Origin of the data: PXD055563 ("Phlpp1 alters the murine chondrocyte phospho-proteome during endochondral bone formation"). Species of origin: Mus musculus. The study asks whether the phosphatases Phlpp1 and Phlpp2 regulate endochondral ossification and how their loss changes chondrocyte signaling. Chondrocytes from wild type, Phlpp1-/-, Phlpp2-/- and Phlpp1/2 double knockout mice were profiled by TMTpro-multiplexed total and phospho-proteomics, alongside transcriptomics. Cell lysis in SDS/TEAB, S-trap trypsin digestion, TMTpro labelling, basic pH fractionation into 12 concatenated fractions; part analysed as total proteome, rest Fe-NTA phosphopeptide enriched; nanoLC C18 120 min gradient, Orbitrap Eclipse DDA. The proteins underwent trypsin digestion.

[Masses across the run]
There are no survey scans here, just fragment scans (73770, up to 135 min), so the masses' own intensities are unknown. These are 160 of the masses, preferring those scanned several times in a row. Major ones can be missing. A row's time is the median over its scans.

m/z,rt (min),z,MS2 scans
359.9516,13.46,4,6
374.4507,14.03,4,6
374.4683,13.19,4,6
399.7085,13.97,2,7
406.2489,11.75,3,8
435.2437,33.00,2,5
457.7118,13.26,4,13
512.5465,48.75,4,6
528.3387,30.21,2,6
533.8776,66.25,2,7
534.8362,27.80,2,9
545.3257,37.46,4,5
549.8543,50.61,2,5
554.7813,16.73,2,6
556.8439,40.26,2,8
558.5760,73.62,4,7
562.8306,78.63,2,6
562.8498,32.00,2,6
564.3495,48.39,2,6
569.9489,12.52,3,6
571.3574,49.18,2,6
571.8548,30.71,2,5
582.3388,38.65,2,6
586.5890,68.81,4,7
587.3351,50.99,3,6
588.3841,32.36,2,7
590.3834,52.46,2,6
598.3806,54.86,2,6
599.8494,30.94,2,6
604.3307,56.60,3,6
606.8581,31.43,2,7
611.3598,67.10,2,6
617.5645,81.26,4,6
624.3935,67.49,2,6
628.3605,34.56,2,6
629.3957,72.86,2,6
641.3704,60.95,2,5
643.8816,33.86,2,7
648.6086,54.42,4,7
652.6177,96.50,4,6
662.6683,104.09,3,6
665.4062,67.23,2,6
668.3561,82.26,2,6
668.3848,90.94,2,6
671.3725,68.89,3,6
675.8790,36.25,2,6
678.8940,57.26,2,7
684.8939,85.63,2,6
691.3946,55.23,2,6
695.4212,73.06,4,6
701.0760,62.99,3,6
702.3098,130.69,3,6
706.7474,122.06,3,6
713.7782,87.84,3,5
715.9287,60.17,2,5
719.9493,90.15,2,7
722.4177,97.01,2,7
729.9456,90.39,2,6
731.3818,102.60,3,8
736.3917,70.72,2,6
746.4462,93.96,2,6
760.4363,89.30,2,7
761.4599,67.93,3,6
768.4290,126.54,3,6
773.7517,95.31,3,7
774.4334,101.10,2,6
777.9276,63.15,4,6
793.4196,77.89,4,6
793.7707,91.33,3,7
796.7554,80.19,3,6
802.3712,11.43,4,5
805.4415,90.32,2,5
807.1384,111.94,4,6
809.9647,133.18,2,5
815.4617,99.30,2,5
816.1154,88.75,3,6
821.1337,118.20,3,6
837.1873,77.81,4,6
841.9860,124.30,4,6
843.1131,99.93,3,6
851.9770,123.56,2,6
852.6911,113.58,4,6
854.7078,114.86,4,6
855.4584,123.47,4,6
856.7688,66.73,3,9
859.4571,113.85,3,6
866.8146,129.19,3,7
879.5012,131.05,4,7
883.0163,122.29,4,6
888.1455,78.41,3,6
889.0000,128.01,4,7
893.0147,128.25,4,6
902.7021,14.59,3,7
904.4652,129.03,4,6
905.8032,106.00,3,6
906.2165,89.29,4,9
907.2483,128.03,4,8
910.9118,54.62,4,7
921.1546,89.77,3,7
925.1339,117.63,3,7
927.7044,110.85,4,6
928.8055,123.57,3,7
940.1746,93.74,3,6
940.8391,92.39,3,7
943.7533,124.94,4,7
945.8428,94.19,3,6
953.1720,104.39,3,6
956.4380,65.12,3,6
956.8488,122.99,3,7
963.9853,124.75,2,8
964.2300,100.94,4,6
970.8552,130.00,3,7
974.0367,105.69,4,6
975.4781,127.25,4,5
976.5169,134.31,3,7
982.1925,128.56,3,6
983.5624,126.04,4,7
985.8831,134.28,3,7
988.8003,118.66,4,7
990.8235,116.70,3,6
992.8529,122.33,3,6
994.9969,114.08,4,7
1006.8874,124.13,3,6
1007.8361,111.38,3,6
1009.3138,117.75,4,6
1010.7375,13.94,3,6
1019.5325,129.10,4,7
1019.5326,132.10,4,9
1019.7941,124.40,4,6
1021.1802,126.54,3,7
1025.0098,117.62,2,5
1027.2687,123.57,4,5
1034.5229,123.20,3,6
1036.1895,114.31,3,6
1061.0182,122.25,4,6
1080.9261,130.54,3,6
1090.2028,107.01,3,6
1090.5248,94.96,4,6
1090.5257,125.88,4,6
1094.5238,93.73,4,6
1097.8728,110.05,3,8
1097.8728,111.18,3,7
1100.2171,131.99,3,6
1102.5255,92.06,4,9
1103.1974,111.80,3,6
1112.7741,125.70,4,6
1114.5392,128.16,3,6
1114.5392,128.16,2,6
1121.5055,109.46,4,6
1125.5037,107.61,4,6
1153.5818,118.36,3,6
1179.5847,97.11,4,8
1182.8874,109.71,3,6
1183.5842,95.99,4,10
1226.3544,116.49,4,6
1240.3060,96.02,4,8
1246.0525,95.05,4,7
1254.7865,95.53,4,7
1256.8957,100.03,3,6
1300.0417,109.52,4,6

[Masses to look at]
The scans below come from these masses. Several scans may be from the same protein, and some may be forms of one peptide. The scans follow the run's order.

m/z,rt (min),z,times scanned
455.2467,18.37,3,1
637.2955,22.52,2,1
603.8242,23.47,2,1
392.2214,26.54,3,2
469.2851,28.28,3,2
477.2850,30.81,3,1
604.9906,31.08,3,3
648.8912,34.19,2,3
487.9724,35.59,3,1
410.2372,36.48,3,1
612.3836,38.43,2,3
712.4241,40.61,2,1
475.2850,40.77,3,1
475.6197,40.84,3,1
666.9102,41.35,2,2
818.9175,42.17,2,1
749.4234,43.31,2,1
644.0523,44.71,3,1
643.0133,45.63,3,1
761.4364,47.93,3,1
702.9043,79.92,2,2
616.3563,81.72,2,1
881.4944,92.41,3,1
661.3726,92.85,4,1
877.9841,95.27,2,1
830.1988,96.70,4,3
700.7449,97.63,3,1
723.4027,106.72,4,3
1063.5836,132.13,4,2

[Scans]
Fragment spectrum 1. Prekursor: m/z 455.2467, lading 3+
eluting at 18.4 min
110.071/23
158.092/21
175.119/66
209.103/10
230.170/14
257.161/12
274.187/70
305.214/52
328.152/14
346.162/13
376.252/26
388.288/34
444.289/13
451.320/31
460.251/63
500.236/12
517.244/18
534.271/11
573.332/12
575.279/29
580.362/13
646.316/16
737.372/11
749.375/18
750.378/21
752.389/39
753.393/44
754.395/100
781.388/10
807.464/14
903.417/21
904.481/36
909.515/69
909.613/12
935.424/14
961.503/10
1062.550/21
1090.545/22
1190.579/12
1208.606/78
Explained peaks: 274.187 is y2, 175.119 is y1, 460.251 is y4, 305.214 is whole tag, 904.481 is b5, 575.279 is y5, 1090.545 is b7, 903.417 is y8, 1062.550 is a7, 158.092 is y1-NH3, 646.316 is y6, 573.332 is b2-NH3, 257.161 is y2-NH3, 961.503 is b6
Sequences that fit:
- [+304.2071]-REQAN[+0.9840]GEVR: 0.99
From: Histone acetyltransferase p300 (Ep300, B2RWS6) (or a close relative)

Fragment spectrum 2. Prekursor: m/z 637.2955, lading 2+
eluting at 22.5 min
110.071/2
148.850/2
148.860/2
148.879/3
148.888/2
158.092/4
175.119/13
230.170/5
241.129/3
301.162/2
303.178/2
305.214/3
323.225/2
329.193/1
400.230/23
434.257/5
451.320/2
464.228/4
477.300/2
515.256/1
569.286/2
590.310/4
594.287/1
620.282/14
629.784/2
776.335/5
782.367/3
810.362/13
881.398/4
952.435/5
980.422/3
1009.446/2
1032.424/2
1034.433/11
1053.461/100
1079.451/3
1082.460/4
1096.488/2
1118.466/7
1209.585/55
Explained peaks: 400.230 is y4-CH4SO, 175.119 is y1, 810.362 is b4, 434.257 is b1, 952.435 is b6, 776.335 is y7-CH4SO, 881.398 is b5, 158.092 is y1-NH3, 464.228 is y4, 782.367 is a4, 305.214 is whole tag, 594.287 is b2, 329.193 is y3-CH4SO, 515.256 is y5-CH4SO
Sequences that fit:
- [+304.2071]-EC[+57.0215]TDAAM[+15.9949]R: 0.99
From: Anoctamin-10 (Ano10, Q8BH79)

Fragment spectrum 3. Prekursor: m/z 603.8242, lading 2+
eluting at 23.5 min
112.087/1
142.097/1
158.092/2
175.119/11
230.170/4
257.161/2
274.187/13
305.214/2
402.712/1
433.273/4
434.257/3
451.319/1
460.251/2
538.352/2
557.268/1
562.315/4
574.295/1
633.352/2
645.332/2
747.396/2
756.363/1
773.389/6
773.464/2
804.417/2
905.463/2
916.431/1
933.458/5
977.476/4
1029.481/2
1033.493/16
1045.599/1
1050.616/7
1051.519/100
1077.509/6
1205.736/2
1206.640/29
Against scan 1, the neutral mass is about 157.08 Da lighter. Recurring here: scan 1's y1, y2 and y4. Shifted by that mass: scan 1's b5 to 747.396 (b4 here), b6 to 804.417 (b5 here), b7 to 933.458 (b6 here).
Explained peaks: 1206.640 is parent, 274.187 is y2, 175.119 is y1, 773.389 is y7, 933.458 is b6, 562.315 is b2, 434.257 is b1, 804.417 is b5, 257.161 is y2-NH3, 305.214 is whole tag, 158.092 is y1-NH3, 633.352 is b3, 645.332 is y6, 905.463 is a6, 460.251 is y4, 747.396 is b4, 557.268 is y5-NH3, 756.363 is y7-NH3, 112.087 is Imm-R-NH3, 916.431 is b6-NH3, 574.295 is y5
Sequences that fit:
- [+304.2071]-EQANGEVR: 0.99
From: Histone acetyltransferase p300 (Ep300, B2RWS6) (or a close relative)

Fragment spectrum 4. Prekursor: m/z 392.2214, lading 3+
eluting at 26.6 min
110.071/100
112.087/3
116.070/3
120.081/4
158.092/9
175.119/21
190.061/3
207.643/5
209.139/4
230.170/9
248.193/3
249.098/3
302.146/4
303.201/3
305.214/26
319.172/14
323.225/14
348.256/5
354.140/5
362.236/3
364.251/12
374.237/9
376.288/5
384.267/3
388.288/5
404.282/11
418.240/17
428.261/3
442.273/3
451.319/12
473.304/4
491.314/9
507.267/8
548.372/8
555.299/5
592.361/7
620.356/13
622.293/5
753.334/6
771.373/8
Explained peaks: 110.071 is Imm-H, 305.214 is whole tag, 175.119 is y1, 418.240 is y4, 319.172 is y3, 620.356 is b3, 404.282 is b1, 491.314 is b2, 158.092 is y1-NH3, 771.373 is y7, 592.361 is a3, 376.288 is a1, 555.299 is y5, 354.140 is internal SEH, 473.304 is b2-H2O, 302.146 is y3-NH3, 112.087 is Imm-R-NH3
Sequences that fit:
- [+304.2071]-VSEHVGSR: 0.99
From: SWI/SNF complex subunit SMARCC1 (Smarcc1, P97496) (or a close relative)

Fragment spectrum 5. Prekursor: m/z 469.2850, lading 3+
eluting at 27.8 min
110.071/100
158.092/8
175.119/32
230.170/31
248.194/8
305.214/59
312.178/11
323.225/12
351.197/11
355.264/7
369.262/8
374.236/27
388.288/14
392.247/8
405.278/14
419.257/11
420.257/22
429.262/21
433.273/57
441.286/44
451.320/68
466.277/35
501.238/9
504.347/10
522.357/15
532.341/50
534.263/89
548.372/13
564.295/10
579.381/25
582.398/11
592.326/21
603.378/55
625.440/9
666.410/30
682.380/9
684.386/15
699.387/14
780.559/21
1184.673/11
Explained peaks: 110.071 is Imm-H, 451.320 is y1, 305.214 is whole tag, 433.273 is b1, 603.378 is b3, 532.341 is b2, 666.410 is y4, 579.381 is y3, 522.357 is y2, 405.278 is a1, 504.347 is a2
Sequences that fit:
- [+304.2071]-QVAHSGAK[+304.2071]: 0.99
From: Protein O-GlcNAcase (Oga, Q9EQQ9)

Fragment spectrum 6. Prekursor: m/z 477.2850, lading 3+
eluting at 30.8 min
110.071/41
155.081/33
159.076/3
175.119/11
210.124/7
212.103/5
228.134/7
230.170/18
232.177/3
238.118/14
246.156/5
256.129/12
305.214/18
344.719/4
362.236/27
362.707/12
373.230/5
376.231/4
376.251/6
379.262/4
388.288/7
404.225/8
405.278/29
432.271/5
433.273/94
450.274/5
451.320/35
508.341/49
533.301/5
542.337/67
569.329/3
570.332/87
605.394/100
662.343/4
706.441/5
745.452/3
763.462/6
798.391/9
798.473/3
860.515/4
Explained peaks: 605.394 is y3, 433.273 is b2, 570.332 is b3, 542.337 is a3, 508.341 is y2, 110.071 is Imm-H, 451.320 is y1, 155.081 is internal PG, 405.278 is a2, 362.236 is b1, 305.214 is whole tag, 238.118 is internal PGT-H2O, 256.129 is internal PGT, 362.707 is b5++, 404.225 is b6-H2O++, 763.462 is y5, 373.230 is y5-H2O++, 706.441 is y4, 860.515 is y6, 344.719 is y4-H2O++, 745.452 is y5-H2O, 159.076 is internal GT
Sequences that fit:
- [+304.2071]-GAHPGTPGK[+304.2071]: 0.99
From: Treacle protein (Tcof1, O08784)

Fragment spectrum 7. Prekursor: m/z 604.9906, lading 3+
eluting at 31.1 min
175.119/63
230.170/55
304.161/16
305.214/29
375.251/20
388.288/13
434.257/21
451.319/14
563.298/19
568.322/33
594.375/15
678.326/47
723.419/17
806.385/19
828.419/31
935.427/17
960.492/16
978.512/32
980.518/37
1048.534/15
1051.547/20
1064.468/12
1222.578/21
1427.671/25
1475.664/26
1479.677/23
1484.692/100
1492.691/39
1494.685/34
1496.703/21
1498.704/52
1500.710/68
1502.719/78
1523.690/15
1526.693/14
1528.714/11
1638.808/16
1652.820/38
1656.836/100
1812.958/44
Explained peaks: 175.119 is y1, 678.326 is b3, 1812.958 is parent, 568.322 is y7++, 305.214 is whole tag, 434.257 is b1, 375.251 is y4++, 806.385 is b4, 563.298 is b2, 935.427 is b5, 1064.468 is b6
Sequences that fit:
- [+304.2071]-EEDQEEAAK[+304.2071]R: 0.99
From: Ribosome biogenesis regulatory protein homolog (Rrs1, Q9CYH6)

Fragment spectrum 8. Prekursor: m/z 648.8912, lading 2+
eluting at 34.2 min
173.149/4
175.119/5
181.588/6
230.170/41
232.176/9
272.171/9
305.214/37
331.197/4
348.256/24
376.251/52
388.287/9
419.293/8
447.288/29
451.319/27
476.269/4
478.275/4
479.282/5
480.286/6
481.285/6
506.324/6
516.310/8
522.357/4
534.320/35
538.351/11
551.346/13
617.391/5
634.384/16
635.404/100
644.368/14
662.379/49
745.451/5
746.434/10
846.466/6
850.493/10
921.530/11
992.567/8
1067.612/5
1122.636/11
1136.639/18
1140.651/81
Explained peaks: 635.404 is y3, 376.251 is b1, 662.379 is b4, 305.214 is whole tag, 534.320 is b3, 447.288 is b2, 451.319 is y1, 348.256 is a1, 634.384 is a4, 644.368 is b4-H2O, 538.351 is y2, 921.530 is y6, 746.434 is y4-NH3, 850.493 is y5, 516.310 is b3-H2O, 419.293 is a2, 506.324 is a3, 846.466 is b6, 617.391 is y3-H2O, 745.451 is y4-H2O
Sequences that fit:
- [+304.2071]-AASQPSK[+304.2071]: 0.99
From: Treacle protein (Tcof1, O08784)

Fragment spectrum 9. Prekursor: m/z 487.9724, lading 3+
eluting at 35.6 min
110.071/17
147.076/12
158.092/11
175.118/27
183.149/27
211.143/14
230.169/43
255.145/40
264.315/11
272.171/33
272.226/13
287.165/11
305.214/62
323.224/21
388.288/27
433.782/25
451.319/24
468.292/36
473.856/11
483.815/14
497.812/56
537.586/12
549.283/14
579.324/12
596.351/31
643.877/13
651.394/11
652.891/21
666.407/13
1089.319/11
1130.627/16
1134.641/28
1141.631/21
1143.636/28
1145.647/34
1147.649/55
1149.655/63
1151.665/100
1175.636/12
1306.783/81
Explained peaks: 305.214 is whole tag, 497.812 is b3++, 255.145 is y2-NH3, 468.292 is y4, 272.171 is y2, 596.351 is y5, 175.118 is y1, 433.782 is b2++, 579.324 is y5-NH3, 158.092 is y1-NH3
Sequences that fit:
- [+304.2071]-K[+304.2071]EQPVPR: 0.95
From: Treacle protein (Tcof1, O08784)

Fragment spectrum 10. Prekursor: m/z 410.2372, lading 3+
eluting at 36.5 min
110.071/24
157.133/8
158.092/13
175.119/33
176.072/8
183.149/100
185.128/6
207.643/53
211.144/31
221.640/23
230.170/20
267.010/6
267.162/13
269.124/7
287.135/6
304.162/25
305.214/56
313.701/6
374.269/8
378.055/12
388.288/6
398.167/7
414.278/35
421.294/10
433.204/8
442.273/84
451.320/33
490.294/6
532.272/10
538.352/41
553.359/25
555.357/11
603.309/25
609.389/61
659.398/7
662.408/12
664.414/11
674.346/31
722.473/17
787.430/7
Explained peaks: 442.273 is b1, 305.214 is whole tag, 414.278 is a1, 175.119 is y1, 674.346 is y6, 603.309 is y5, 304.162 is y2, 110.071 is Imm-H, 221.640 is b1++, 158.092 is y1-NH3, 555.357 is b2, 532.272 is y4, 433.204 is y3, 787.430 is y7, 287.135 is y2-NH3, 313.701 is b3++
Sequences that fit:
- [+304.2071]-HLAAVEER: 0.99
From: SWI/SNF complex subunit SMARCC1 (Smarcc1, P97496) (or a close relative)

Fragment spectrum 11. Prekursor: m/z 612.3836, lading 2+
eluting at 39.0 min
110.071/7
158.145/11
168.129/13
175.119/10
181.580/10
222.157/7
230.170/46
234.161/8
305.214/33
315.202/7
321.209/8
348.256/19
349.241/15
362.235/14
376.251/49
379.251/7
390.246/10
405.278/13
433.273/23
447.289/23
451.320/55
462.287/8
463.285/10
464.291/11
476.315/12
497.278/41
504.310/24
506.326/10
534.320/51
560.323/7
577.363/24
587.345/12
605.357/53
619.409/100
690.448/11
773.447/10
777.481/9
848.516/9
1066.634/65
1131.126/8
Explained peaks: 619.409 is y3, 451.320 is y1, 605.357 is b4, 534.320 is b3, 376.251 is b1, 305.214 is whole tag, 577.363 is a4, 447.289 is b2, 348.256 is a1, 587.345 is b4-H2O, 690.448 is y4, 506.326 is a3, 773.447 is b6, 777.481 is y5, 848.516 is y6
Sequences that fit:
- [+304.2071]-AASAPAK[+304.2071]: 0.70
From: Treacle protein (Tcof1, O08784), if the peptide is right

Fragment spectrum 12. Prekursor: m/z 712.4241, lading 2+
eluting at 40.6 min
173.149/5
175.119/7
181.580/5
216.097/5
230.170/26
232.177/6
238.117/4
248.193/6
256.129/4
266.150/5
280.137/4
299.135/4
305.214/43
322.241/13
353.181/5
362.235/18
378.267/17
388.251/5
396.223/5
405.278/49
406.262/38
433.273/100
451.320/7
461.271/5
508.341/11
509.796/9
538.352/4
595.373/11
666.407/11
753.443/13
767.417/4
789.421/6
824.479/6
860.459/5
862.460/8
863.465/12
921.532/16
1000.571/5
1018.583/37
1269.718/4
Explained peaks: 305.214 is whole tag, 406.262 is b1, 1018.583 is y8, 378.267 is a1, 921.532 is y7, 753.443 is y5, 595.373 is y3, 508.341 is y2, 666.407 is y4, 509.796 is y8++, 451.320 is y1, 824.479 is y6, 353.181 is internal PPAS, 216.097 is internal ASG, 461.271 is y7++, 266.150 is internal PPA, 1000.571 is y8-H2O, 256.129 is internal PAS, 238.117 is internal PAS-H2O
Sequences that fit:
- [+304.2071]-TPPASASGK[+304.2071]: 0.99
From: Treacle protein (Tcof1, O08784)

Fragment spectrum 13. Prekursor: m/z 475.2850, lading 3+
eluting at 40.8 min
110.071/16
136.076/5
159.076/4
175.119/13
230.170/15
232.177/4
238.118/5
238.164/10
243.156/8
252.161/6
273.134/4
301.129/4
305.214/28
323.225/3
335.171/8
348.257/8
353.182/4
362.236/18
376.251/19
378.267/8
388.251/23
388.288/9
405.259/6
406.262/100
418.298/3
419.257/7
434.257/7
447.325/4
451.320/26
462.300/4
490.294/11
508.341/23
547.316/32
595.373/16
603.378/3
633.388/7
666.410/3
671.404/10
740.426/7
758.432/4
The same neutral mass as scan 12, at another charge and at about the same time. Recurring here: scan 12's b1, y1, y2, y3 and y4.
Explained peaks: 406.262 is b1, 305.214 is whole tag, 451.320 is y1, 508.341 is y2, 595.373 is y3, 671.404 is b4, 378.267 is a1, 740.426 is b5-H2O, 353.182 is internal PPAS, 758.432 is b5, 666.410 is y4
Sequences that fit:
- [+304.2071]-TPPASASGK[+304.2071]: 0.99
From: Treacle protein (Tcof1, O08784)

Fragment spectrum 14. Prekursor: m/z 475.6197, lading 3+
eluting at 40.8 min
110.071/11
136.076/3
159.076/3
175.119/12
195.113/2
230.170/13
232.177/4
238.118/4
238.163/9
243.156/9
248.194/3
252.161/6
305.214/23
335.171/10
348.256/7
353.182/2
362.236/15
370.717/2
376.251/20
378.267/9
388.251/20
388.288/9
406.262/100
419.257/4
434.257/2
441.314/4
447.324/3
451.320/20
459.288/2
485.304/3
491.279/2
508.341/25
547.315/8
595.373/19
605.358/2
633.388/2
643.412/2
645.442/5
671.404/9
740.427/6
Explained peaks: 406.262 is b1, 508.341 is y2, 305.214 is whole tag, 451.320 is y1, 595.373 is y3, 671.404 is b4, 378.267 is a1, 740.427 is b5-H2O, 159.076 is internal AS, 485.304 is b2-H2O, 353.182 is internal PPAS, 643.412 is a4, 195.113 is internal PP
Sequences that fit:
- [+304.2071]-TPPASASGK[+304.2071] with an M+1 precursor: 0.99
From: Treacle protein (Tcof1, O08784)

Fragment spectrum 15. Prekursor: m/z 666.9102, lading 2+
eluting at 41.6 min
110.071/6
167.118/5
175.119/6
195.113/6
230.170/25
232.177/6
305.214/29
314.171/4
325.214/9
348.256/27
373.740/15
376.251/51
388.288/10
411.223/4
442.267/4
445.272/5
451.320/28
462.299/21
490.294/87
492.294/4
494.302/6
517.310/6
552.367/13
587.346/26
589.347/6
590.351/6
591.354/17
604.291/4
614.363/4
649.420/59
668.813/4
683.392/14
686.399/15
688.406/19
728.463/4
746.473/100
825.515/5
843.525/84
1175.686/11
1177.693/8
Explained peaks: 746.473 is y4, 490.294 is b2, 843.525 is y5, 649.420 is y3, 376.251 is b1, 305.214 is whole tag, 451.320 is y1, 348.256 is a1, 587.346 is b3, 462.299 is a2, 373.740 is y4++, 552.367 is y2, 195.113 is internal PP, 167.118 is internal PP-CO, 825.515 is y5-H2O, 728.463 is y4-H2O
Sequences that fit:
- [+304.2071]-ANPPPTK[+304.2071]: 0.99
From: Treacle protein (Tcof1, O08784)

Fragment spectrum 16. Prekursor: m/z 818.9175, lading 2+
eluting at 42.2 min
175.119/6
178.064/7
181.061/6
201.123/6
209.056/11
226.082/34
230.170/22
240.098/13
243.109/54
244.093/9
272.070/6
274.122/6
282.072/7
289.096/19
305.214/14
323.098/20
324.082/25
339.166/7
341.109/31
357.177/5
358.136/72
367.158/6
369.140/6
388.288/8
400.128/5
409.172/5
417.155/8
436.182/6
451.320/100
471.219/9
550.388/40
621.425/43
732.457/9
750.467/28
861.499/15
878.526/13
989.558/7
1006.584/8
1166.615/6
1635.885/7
Explained peaks: 451.320 is y1, 358.136 is b3, 243.109 is b2, 621.425 is y3, 550.388 is y2, 226.082 is b2-NH3, 341.109 is b3-NH3, 750.467 is y4, 289.096 is internal C[+57.0215]Q, 861.499 is y5-NH3, 305.214 is whole tag, 878.526 is y5, 471.219 is b4, 244.093 is internal QD, 732.457 is y4-H2O, 417.155 is internal C[+57.0215]QQ, 1006.584 is y6, 989.558 is y6-NH3, 1166.615 is y7, 274.122 is internal LC[+57.0215], 357.177 is internal QDL
Sequences that fit:
- NQDLC[+57.0215]QQEAVK[+304.2071]: 0.99
From: Protein disulfide-isomerase A5 (Pdia5, Q921X9)

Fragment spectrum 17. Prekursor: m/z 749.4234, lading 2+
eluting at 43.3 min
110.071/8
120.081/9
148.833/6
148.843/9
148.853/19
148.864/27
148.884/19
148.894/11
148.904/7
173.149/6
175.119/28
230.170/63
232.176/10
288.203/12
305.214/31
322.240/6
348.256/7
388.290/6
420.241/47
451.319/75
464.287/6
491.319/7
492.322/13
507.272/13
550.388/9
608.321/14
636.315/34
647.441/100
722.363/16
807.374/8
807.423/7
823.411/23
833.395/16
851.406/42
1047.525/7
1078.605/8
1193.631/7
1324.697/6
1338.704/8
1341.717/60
Explained peaks: 647.441 is y3, 451.319 is y1, 420.241 is b1, 851.406 is b5, 636.315 is b3, 305.214 is whole tag, 823.411 is a5, 833.395 is b5-H2O, 608.321 is a3, 507.272 is b2, 550.388 is y2, 1078.605 is y7, 1047.525 is b7
Sequences that fit:
- [+304.2071]-DSENTPVK[+304.2071]: 0.99
From: SWI/SNF complex subunit SMARCC1 (Smarcc1, P97496)

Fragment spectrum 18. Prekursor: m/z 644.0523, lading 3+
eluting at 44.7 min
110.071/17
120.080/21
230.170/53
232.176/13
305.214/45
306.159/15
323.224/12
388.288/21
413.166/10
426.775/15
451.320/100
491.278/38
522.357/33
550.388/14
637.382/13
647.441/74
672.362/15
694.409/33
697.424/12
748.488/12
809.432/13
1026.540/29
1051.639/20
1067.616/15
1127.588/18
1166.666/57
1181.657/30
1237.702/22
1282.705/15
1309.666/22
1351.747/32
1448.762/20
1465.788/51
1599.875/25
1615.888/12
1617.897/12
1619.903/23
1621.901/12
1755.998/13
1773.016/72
Against scan 17, the neutral mass is about 432.30 Da heavier. Recurring here: scan 17's y1, y2 and y3.
Explained peaks: 451.320 is y1, 647.441 is y3, 305.214 is whole tag, 426.775 is b2++, 550.388 is y2, 748.488 is y4
Sequences that fit:
- [+304.2071]-K[+304.2071]DSENTPVK[+304.2071]: 0.99
From: SWI/SNF complex subunit SMARCC1 (Smarcc1, P97496)

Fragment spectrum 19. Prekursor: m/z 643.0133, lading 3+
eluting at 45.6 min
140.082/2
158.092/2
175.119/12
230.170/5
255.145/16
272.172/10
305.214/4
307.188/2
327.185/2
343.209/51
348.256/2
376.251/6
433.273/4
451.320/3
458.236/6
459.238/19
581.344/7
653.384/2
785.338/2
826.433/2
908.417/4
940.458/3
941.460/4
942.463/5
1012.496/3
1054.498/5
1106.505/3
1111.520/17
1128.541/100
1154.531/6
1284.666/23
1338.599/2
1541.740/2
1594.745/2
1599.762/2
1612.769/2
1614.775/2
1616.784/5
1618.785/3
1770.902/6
Explained peaks: 305.214 is whole tag, 451.320 is y1
Sequences that fit:
- [+304.2071]-ELEQEEEERK[+304.2071]: 0.60
From: Histone acetyltransferase p300 (Ep300, B2RWS6) (or a close relative), if the peptide is right

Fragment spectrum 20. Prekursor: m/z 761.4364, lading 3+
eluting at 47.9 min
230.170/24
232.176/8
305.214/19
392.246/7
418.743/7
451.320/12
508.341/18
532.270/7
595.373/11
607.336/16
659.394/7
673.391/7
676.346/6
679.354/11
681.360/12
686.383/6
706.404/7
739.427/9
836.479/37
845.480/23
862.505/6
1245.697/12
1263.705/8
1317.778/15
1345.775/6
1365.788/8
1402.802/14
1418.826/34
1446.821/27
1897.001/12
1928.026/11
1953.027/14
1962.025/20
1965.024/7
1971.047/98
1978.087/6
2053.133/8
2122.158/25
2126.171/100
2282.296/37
Explained peaks: 2282.296 is parent, 836.479 is y6, 1418.826 is a11, 1446.821 is b11, 845.480 is b5-NH3, 305.214 is whole tag, 508.341 is y2, 607.336 is b3, 1317.778 is a10, 451.320 is y1, 595.373 is y3, 739.427 is y5, 706.404 is b4, 418.743 is y6++, 673.391 is b10++, 392.246 is b1, 1345.775 is b10, 862.505 is b5
Sequences that fit:
- [+304.2071]-SSQVRPVSTVTPGSSGK[+304.2071]: 0.99
From: Treacle protein (Tcof1, O08784)

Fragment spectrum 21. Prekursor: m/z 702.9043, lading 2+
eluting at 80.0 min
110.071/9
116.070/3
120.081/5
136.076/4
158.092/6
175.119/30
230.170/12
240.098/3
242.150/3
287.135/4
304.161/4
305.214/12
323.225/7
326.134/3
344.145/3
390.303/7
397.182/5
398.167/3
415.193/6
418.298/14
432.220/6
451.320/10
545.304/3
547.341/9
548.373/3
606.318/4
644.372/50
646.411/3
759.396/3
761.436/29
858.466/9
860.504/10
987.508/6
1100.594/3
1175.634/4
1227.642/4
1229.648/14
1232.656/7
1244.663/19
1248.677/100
Explained peaks: 644.372 is y5, 175.119 is y1, 761.436 is b4, 418.298 is b1, 305.214 is whole tag, 860.504 is b5, 547.341 is b2, 858.466 is y7, 390.303 is a1, 158.092 is y1-NH3, 415.193 is y3-NH3, 432.220 is y3, 987.508 is y8, 287.135 is y2-NH3, 304.161 is y2, 242.150 is internal IQ, 646.411 is b3, 545.304 is y4, 326.134 is internal EVD-H2O, 344.145 is internal EVD, 759.396 is y6
Sequences that fit:
- [+304.2071]-LEVDVIQER: 0.99
From: High mobility group protein 20A (Hmg20a, Q9DC33)

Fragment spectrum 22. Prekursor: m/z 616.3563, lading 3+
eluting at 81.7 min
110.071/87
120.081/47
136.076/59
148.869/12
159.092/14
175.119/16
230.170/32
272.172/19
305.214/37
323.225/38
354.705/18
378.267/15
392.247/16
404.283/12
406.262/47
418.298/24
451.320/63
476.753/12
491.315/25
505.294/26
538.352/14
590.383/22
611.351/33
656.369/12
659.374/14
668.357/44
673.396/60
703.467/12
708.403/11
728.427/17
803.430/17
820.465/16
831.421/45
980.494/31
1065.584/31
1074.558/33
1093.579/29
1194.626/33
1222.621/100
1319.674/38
Explained peaks: 110.071 is Imm-H, 451.320 is y1, 136.076 is Imm-Y, 831.421 is b4, 668.357 is b3, 305.214 is whole tag, 505.294 is b2, 803.430 is a4
Sequences that fit:
- [+304.2071]-AEYYHLLAEK[+304.2071] with an M+2 precursor: 0.65
From: Histone acetyltransferase p300 (Ep300, B2RWS6), if the peptide is right

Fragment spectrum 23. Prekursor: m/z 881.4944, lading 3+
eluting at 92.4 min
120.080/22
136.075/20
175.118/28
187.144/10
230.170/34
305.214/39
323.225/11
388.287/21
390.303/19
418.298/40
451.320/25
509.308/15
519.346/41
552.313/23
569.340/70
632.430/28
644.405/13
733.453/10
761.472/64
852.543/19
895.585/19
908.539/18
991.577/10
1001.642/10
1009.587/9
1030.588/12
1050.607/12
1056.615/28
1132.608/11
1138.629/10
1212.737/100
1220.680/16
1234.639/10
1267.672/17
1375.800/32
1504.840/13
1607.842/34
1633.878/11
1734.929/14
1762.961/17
Explained peaks: 1212.737 is y8, 569.340 is y5, 761.472 is b4, 519.346 is b2, 418.298 is b1, 305.214 is whole tag, 1375.800 is y9, 632.430 is b3, 175.118 is y1, 552.313 is y5-NH3, 120.080 is Imm-F, 136.075 is Imm-Y, 390.303 is a1, 908.539 is b5, 1267.672 is b8, 1734.929 is y12, 644.405 is internal PNK[+304.2071], 1504.840 is y10, 1633.878 is y11, 1138.629 is b7, 991.577 is b6-H2O, 1001.642 is y6, 1009.587 is b6
Sequences that fit:
- [+304.2071]-LTIEFTEEYPNK[+304.2071]PPTVR: 0.99
From: Ubiquitin-conjugating enzyme E2 A (Ube2a, Q9Z255)

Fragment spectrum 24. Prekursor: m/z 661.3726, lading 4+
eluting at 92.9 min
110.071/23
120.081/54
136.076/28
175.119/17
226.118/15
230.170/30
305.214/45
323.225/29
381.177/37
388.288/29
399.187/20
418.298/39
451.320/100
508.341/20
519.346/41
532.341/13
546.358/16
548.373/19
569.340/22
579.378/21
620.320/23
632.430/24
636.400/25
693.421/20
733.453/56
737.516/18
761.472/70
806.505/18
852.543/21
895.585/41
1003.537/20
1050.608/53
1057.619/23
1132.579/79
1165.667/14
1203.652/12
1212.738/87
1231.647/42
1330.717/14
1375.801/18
Same neutral mass as scan 23, in a different charge state and at about the same time. Shared peaks include that scan's b1, b2, b3, b4, y1, y5, y8 and y9.
Explained peaks: 1212.738 is y8, 761.472 is b4, 120.081 is Imm-F, 305.214 is whole tag, 519.346 is b2, 418.298 is b1, 136.076 is Imm-Y, 632.430 is b3, 569.340 is y5, 1375.801 is y9, 175.119 is y1
Sequences that fit:
- [+304.2071]-LTIEFTEEYPNK[+304.2071]PPTVR: 0.99
From: Ubiquitin-conjugating enzyme E2 A (Ube2a, Q9Z255)

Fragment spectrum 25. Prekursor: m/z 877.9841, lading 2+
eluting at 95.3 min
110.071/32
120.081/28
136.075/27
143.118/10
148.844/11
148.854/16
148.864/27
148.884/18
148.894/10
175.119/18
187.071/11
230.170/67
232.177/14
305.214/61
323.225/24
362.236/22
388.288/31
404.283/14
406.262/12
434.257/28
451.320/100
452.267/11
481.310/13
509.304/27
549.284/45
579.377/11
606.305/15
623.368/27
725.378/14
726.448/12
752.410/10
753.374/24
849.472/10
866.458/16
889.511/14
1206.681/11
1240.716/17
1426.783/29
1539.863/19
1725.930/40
Explained peaks: 451.320 is y1, 305.214 is whole tag, 549.284 is b2, 434.257 is b1, 120.081 is Imm-F, 136.075 is Imm-Y, 753.374 is b4, 866.458 is b5, 606.305 is b3, 725.378 is a4, 889.511 is y4, 726.448 is y3, 406.262 is a1, 579.377 is y2, 1206.681 is y7
Sequences that fit:
- [+304.2071]-EN[+0.9840]GFIYFQK[+304.2071]: 0.99
From: BRO1 domain-containing protein BROX (Brox, Q8K2Q7)

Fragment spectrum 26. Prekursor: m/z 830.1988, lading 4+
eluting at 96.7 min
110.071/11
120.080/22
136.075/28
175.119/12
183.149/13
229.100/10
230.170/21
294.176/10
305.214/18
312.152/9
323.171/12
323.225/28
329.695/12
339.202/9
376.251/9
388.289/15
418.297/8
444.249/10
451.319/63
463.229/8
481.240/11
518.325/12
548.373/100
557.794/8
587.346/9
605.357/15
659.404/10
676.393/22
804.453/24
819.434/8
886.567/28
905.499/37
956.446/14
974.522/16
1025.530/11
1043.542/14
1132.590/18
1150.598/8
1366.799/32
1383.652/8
Explained peaks: 548.373 is y2, 451.319 is y1, 905.499 is b7, 1366.799 is y10, 886.567 is y5, 804.453 is b6, 676.393 is b5, 305.214 is whole tag, 1132.590 is b10-H2O, 974.522 is b8-H2O, 605.357 is b4, 518.325 is b3, 323.171 is internal PPQ, 481.240 is internal PPQSA, 229.100 is internal PM, 659.404 is y3-NH3, 339.202 is internal PIQ, 376.251 is b1, 587.346 is b4-H2O, 1150.598 is b10
Sequences that fit:
- [+304.2071]-AAASAQTSSAVETLPMMPPQSAPIQPK[+304.2071]: 0.90
From: Treacle protein (Tcof1, O08784)

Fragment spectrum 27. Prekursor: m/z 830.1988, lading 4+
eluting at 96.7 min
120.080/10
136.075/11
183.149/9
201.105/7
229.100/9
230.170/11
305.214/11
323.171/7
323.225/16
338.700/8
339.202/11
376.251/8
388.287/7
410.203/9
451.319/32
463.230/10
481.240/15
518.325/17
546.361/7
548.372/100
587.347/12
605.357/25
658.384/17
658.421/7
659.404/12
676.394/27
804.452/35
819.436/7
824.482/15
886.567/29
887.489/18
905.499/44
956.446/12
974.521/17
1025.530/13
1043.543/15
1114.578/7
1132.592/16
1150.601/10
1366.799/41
The same precursor as scan 26 and at about the same time. Shared peaks include scan 26's b5, b6, b7, b10, y1, y2, y5 and y10.
Explained peaks: 548.372 is y2, 905.499 is b7, 1366.799 is y10, 804.452 is b6, 451.319 is y1, 886.567 is y5, 676.394 is b5, 605.357 is b4, 887.489 is b7-H2O, 518.325 is b3, 658.384 is b5-H2O, 974.521 is b8-H2O, 1132.592 is b10-H2O, 481.240 is internal PPQSA, 659.404 is y3-NH3, 587.347 is b4-H2O, 305.214 is whole tag, 339.202 is internal PIQ, 1150.601 is b10, 229.100 is internal PM, 410.203 is internal PPQS, 376.251 is b1, 201.105 is internal PM-CO, 323.171 is internal PPQ, 658.421 is y3-H2O
Sequences that fit:
- [+304.2071]-AAASAQTSSAVETLPMMPPQSAPIQPK[+304.2071]: 0.90
From: Treacle protein (Tcof1, O08784)

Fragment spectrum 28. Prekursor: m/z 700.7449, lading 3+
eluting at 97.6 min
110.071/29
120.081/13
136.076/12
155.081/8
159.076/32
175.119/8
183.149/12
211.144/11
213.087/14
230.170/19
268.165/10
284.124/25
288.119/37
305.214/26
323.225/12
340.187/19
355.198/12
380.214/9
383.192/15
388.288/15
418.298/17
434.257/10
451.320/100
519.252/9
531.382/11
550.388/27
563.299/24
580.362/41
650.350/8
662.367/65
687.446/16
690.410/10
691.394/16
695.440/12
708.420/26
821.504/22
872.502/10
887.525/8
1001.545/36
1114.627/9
Explained peaks: 451.320 is y1, 662.367 is b3, 1001.545 is b6, 110.071 is Imm-H, 550.388 is y2, 305.214 is whole tag, 563.299 is b2, 340.187 is internal PLE, 687.446 is y3, 183.149 is internal PL-CO, 211.144 is internal PL, 872.502 is b5, 434.257 is b1, 1114.627 is b7, 887.525 is y5
Sequences that fit:
- [+304.2071]-EEVPLELVEAHVK[+304.2071]: 0.99
From: SWI/SNF complex subunit SMARCC1 (Smarcc1, P97496)

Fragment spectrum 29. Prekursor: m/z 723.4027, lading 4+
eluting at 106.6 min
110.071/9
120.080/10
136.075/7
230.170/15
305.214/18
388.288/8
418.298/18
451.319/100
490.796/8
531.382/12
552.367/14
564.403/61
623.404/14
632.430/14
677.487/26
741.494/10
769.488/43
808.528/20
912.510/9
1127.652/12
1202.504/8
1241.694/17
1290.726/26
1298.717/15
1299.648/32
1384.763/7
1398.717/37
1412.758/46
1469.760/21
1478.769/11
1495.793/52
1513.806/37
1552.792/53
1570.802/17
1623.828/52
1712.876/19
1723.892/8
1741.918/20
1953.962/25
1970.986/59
Explained peaks: 451.319 is y1, 1552.792 is b12-H2O, 1623.828 is b13-H2O, 1398.717 is b10, 1299.648 is b9, 1469.760 is b11, 1712.876 is b14, 305.214 is whole tag, 1570.802 is b12, 552.367 is y2, 623.404 is y3, 110.071 is Imm-H, 912.510 is b5
Sequences that fit:
- [+304.2071]-VEHEISEGNVATAAAAALASAATK[+304.2071]: 0.90
From: SWI/SNF complex subunit SMARCC1 (Smarcc1, P97496)

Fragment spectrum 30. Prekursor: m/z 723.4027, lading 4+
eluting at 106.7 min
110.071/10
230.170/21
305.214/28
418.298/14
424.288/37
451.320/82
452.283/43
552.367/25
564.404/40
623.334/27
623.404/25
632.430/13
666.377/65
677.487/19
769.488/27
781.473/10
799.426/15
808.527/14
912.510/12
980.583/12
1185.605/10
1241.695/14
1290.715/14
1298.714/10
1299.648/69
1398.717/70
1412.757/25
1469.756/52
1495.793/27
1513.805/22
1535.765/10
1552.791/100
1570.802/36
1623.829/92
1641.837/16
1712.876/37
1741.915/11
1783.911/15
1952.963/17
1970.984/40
Same precursor as scan 29 and at about the same time. Recurring here: scan 29's b9, b10, b11, b12, b14, y1, y2 and y3.
Explained peaks: 1552.791 is b12-H2O, 1623.829 is b13-H2O, 451.320 is y1, 1398.717 is b10, 1299.648 is b9, 1469.756 is b11, 1712.876 is b14, 1570.802 is b12, 305.214 is whole tag, 623.404 is y3, 552.367 is y2, 1641.837 is b13, 799.426 is b4, 1783.911 is b15, 912.510 is b5, 781.473 is y5, 110.071 is Imm-H, 1185.605 is b8
Sequences that fit:
- [+304.2071]-VEHEISEGNVATAAAAALASAATK[+304.2071]: 0.99
From: SWI/SNF complex subunit SMARCC1 (Smarcc1, P97496)

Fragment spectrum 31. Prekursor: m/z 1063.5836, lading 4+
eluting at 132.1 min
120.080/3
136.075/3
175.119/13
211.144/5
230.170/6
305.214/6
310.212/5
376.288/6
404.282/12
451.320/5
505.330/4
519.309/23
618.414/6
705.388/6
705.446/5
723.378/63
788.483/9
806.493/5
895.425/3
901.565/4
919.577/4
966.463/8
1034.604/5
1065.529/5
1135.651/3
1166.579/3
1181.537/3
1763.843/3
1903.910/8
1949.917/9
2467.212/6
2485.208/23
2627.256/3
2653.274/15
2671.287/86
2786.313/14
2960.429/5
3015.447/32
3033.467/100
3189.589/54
Explained peaks: 404.282 is b1, 788.483 is b5-H2O, 305.214 is whole tag, 376.288 is a1, 618.414 is b3, 451.320 is y1, 705.446 is b4, 1034.604 is b7, 806.493 is b5, 919.577 is b6, 505.330 is b2, 901.565 is b6-H2O, 1135.651 is b8, 120.080 is Imm-F
Sequences that fit:
- [+304.2071]-VTLSTLDTC[+57.0215]ESSFTPLVVIELAQDVK[+304.2071]DETK[+304.2071]: 0.90
From: Anoctamin-10 (Ano10, Q8BH79)

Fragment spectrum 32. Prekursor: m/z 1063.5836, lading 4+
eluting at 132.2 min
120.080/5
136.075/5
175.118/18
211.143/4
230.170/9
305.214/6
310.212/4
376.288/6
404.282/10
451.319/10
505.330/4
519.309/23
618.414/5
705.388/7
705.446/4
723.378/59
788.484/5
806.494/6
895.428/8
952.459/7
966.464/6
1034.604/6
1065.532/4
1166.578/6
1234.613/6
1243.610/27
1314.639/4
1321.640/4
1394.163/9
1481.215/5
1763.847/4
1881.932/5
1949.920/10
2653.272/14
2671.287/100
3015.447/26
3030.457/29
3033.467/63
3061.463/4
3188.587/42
The same precursor as scan 31 and at about the same time. The peaks in common include scan 31's b1, b2, b3, b4, b5, b7 and y1.
Explained peaks: 404.282 is b1, 451.319 is y1, 376.288 is a1, 305.214 is whole tag, 1034.604 is b7, 806.494 is b5, 618.414 is b3, 788.484 is b5-H2O, 120.080 is Imm-F, 705.446 is b4, 505.330 is b2
Sequences that fit:
- [+304.2071]-VTLSTLDTC[+57.0215]ESSFTPLVVIELAQDVK[+304.2071]DETK[+304.2071]: 0.60
From: Anoctamin-10 (Ano10, Q8BH79), if the peptide is right

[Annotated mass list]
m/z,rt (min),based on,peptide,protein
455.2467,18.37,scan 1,[+304.2071]-REQAN[+0.9840]GEVR,Ep300 (or a close relative)
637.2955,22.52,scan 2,[+304.2071]-EC[+57.0215]TDAAM[+15.9949]R,Ano10
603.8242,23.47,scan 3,[+304.2071]-EQANGEVR,Ep300 (or a close relative)
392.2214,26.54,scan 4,[+304.2071]-VSEHVGSR,Smarcc1 (or a close relative)
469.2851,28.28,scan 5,[+304.2071]-QVAHSGAK[+304.2071],Oga
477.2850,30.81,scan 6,[+304.2071]-GAHPGTPGK[+304.2071],Tcof1
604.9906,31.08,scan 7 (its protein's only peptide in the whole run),[+304.2071]-EEDQEEAAK[+304.2071]R,Rrs1 (rests on one peptide)
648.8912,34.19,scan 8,[+304.2071]-AASQPSK[+304.2071],Tcof1
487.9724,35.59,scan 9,[+304.2071]-K[+304.2071]EQPVPR,Tcof1
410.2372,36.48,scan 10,[+304.2071]-HLAAVEER,Smarcc1 (or a close relative)
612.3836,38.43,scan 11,[+304.2071]-AASAPAK[+304.2071] (uncertain),"Tcof1, if the peptide is right"
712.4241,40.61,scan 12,[+304.2071]-TPPASASGK[+304.2071],Tcof1
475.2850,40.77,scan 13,[+304.2071]-TPPASASGK[+304.2071],Tcof1
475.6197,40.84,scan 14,[+304.2071]-TPPASASGK[+304.2071] with an M+1 precursor,Tcof1
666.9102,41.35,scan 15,[+304.2071]-ANPPPTK[+304.2071],Tcof1
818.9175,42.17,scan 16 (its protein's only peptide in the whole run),NQDLC[+57.0215]QQEAVK[+304.2071],Pdia5 (rests on one peptide)
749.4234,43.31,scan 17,[+304.2071]-DSENTPVK[+304.2071],Smarcc1
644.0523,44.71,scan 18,[+304.2071]-K[+304.2071]DSENTPVK[+304.2071],Smarcc1
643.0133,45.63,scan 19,[+304.2071]-ELEQEEEERK[+304.2071] (uncertain),"Ep300 (or a close relative), if the peptide is right"
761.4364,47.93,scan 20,[+304.2071]-SSQVRPVSTVTPGSSGK[+304.2071],Tcof1
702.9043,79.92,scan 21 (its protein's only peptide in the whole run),[+304.2071]-LEVDVIQER,Hmg20a (rests on one peptide)
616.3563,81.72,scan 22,[+304.2071]-AEYYHLLAEK[+304.2071] with an M+2 precursor (uncertain),"Ep300, if the peptide is right"
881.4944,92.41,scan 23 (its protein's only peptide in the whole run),[+304.2071]-LTIEFTEEYPNK[+304.2071]PPTVR,Ube2a (rests on one peptide)
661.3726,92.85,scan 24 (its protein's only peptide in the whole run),[+304.2071]-LTIEFTEEYPNK[+304.2071]PPTVR,Ube2a (rests on one peptide)
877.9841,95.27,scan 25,[+304.2071]-EN[+0.9840]GFIYFQK[+304.2071],Brox
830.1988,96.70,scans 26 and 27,[+304.2071]-AAASAQTSSAVETLPMMPPQSAPIQPK[+304.2071],Tcof1
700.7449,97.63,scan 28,[+304.2071]-EEVPLELVEAHVK[+304.2071],Smarcc1
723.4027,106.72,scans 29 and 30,[+304.2071]-VEHEISEGNVATAAAAALASAATK[+304.2071],Smarcc1
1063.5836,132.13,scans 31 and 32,[+304.2071]-VTLSTLDTC[+57.0215]ESSFTPLVVIELAQDVK[+304.2071]DETK[+304.2071],Ano10

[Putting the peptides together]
- Scans 1 and 3: 2 peptides of Histone acetyltransferase p300 (Ep300, B2RWS6). These scans cover residues 355-363 of its 2412 residues. Each could also come from a close relative. Scans 19 and 22 may belong here too.
- Scans 2 and 31: 2 peptides of Anoctamin-10 (Ano10, Q8BH79). These scans cover residues 3-32 and 91-98 of its 659 residues. Scan 32 may belong here too.
- Scans 4, 10, 17, 18, 28, 29 and 30: 6 peptides of SWI/SNF complex subunit SMARCC1 (Smarcc1, P97496). These scans cover residues 392-400, 644-651, 726-738, 856-879 and 882-889 of its 1104 residues. 2 of the peptides could also come from a close relative.
- Scans 6, 8, 9, 12, 13, 14, 15, 20, 26 and 27: 7 peptides of Treacle protein (Tcof1, O08784). These scans cover residues 443-459, 692-707, 798-806, 916-922, 937-963 and 1205-1211 of its 1320 residues. Scan 11 may belong here too.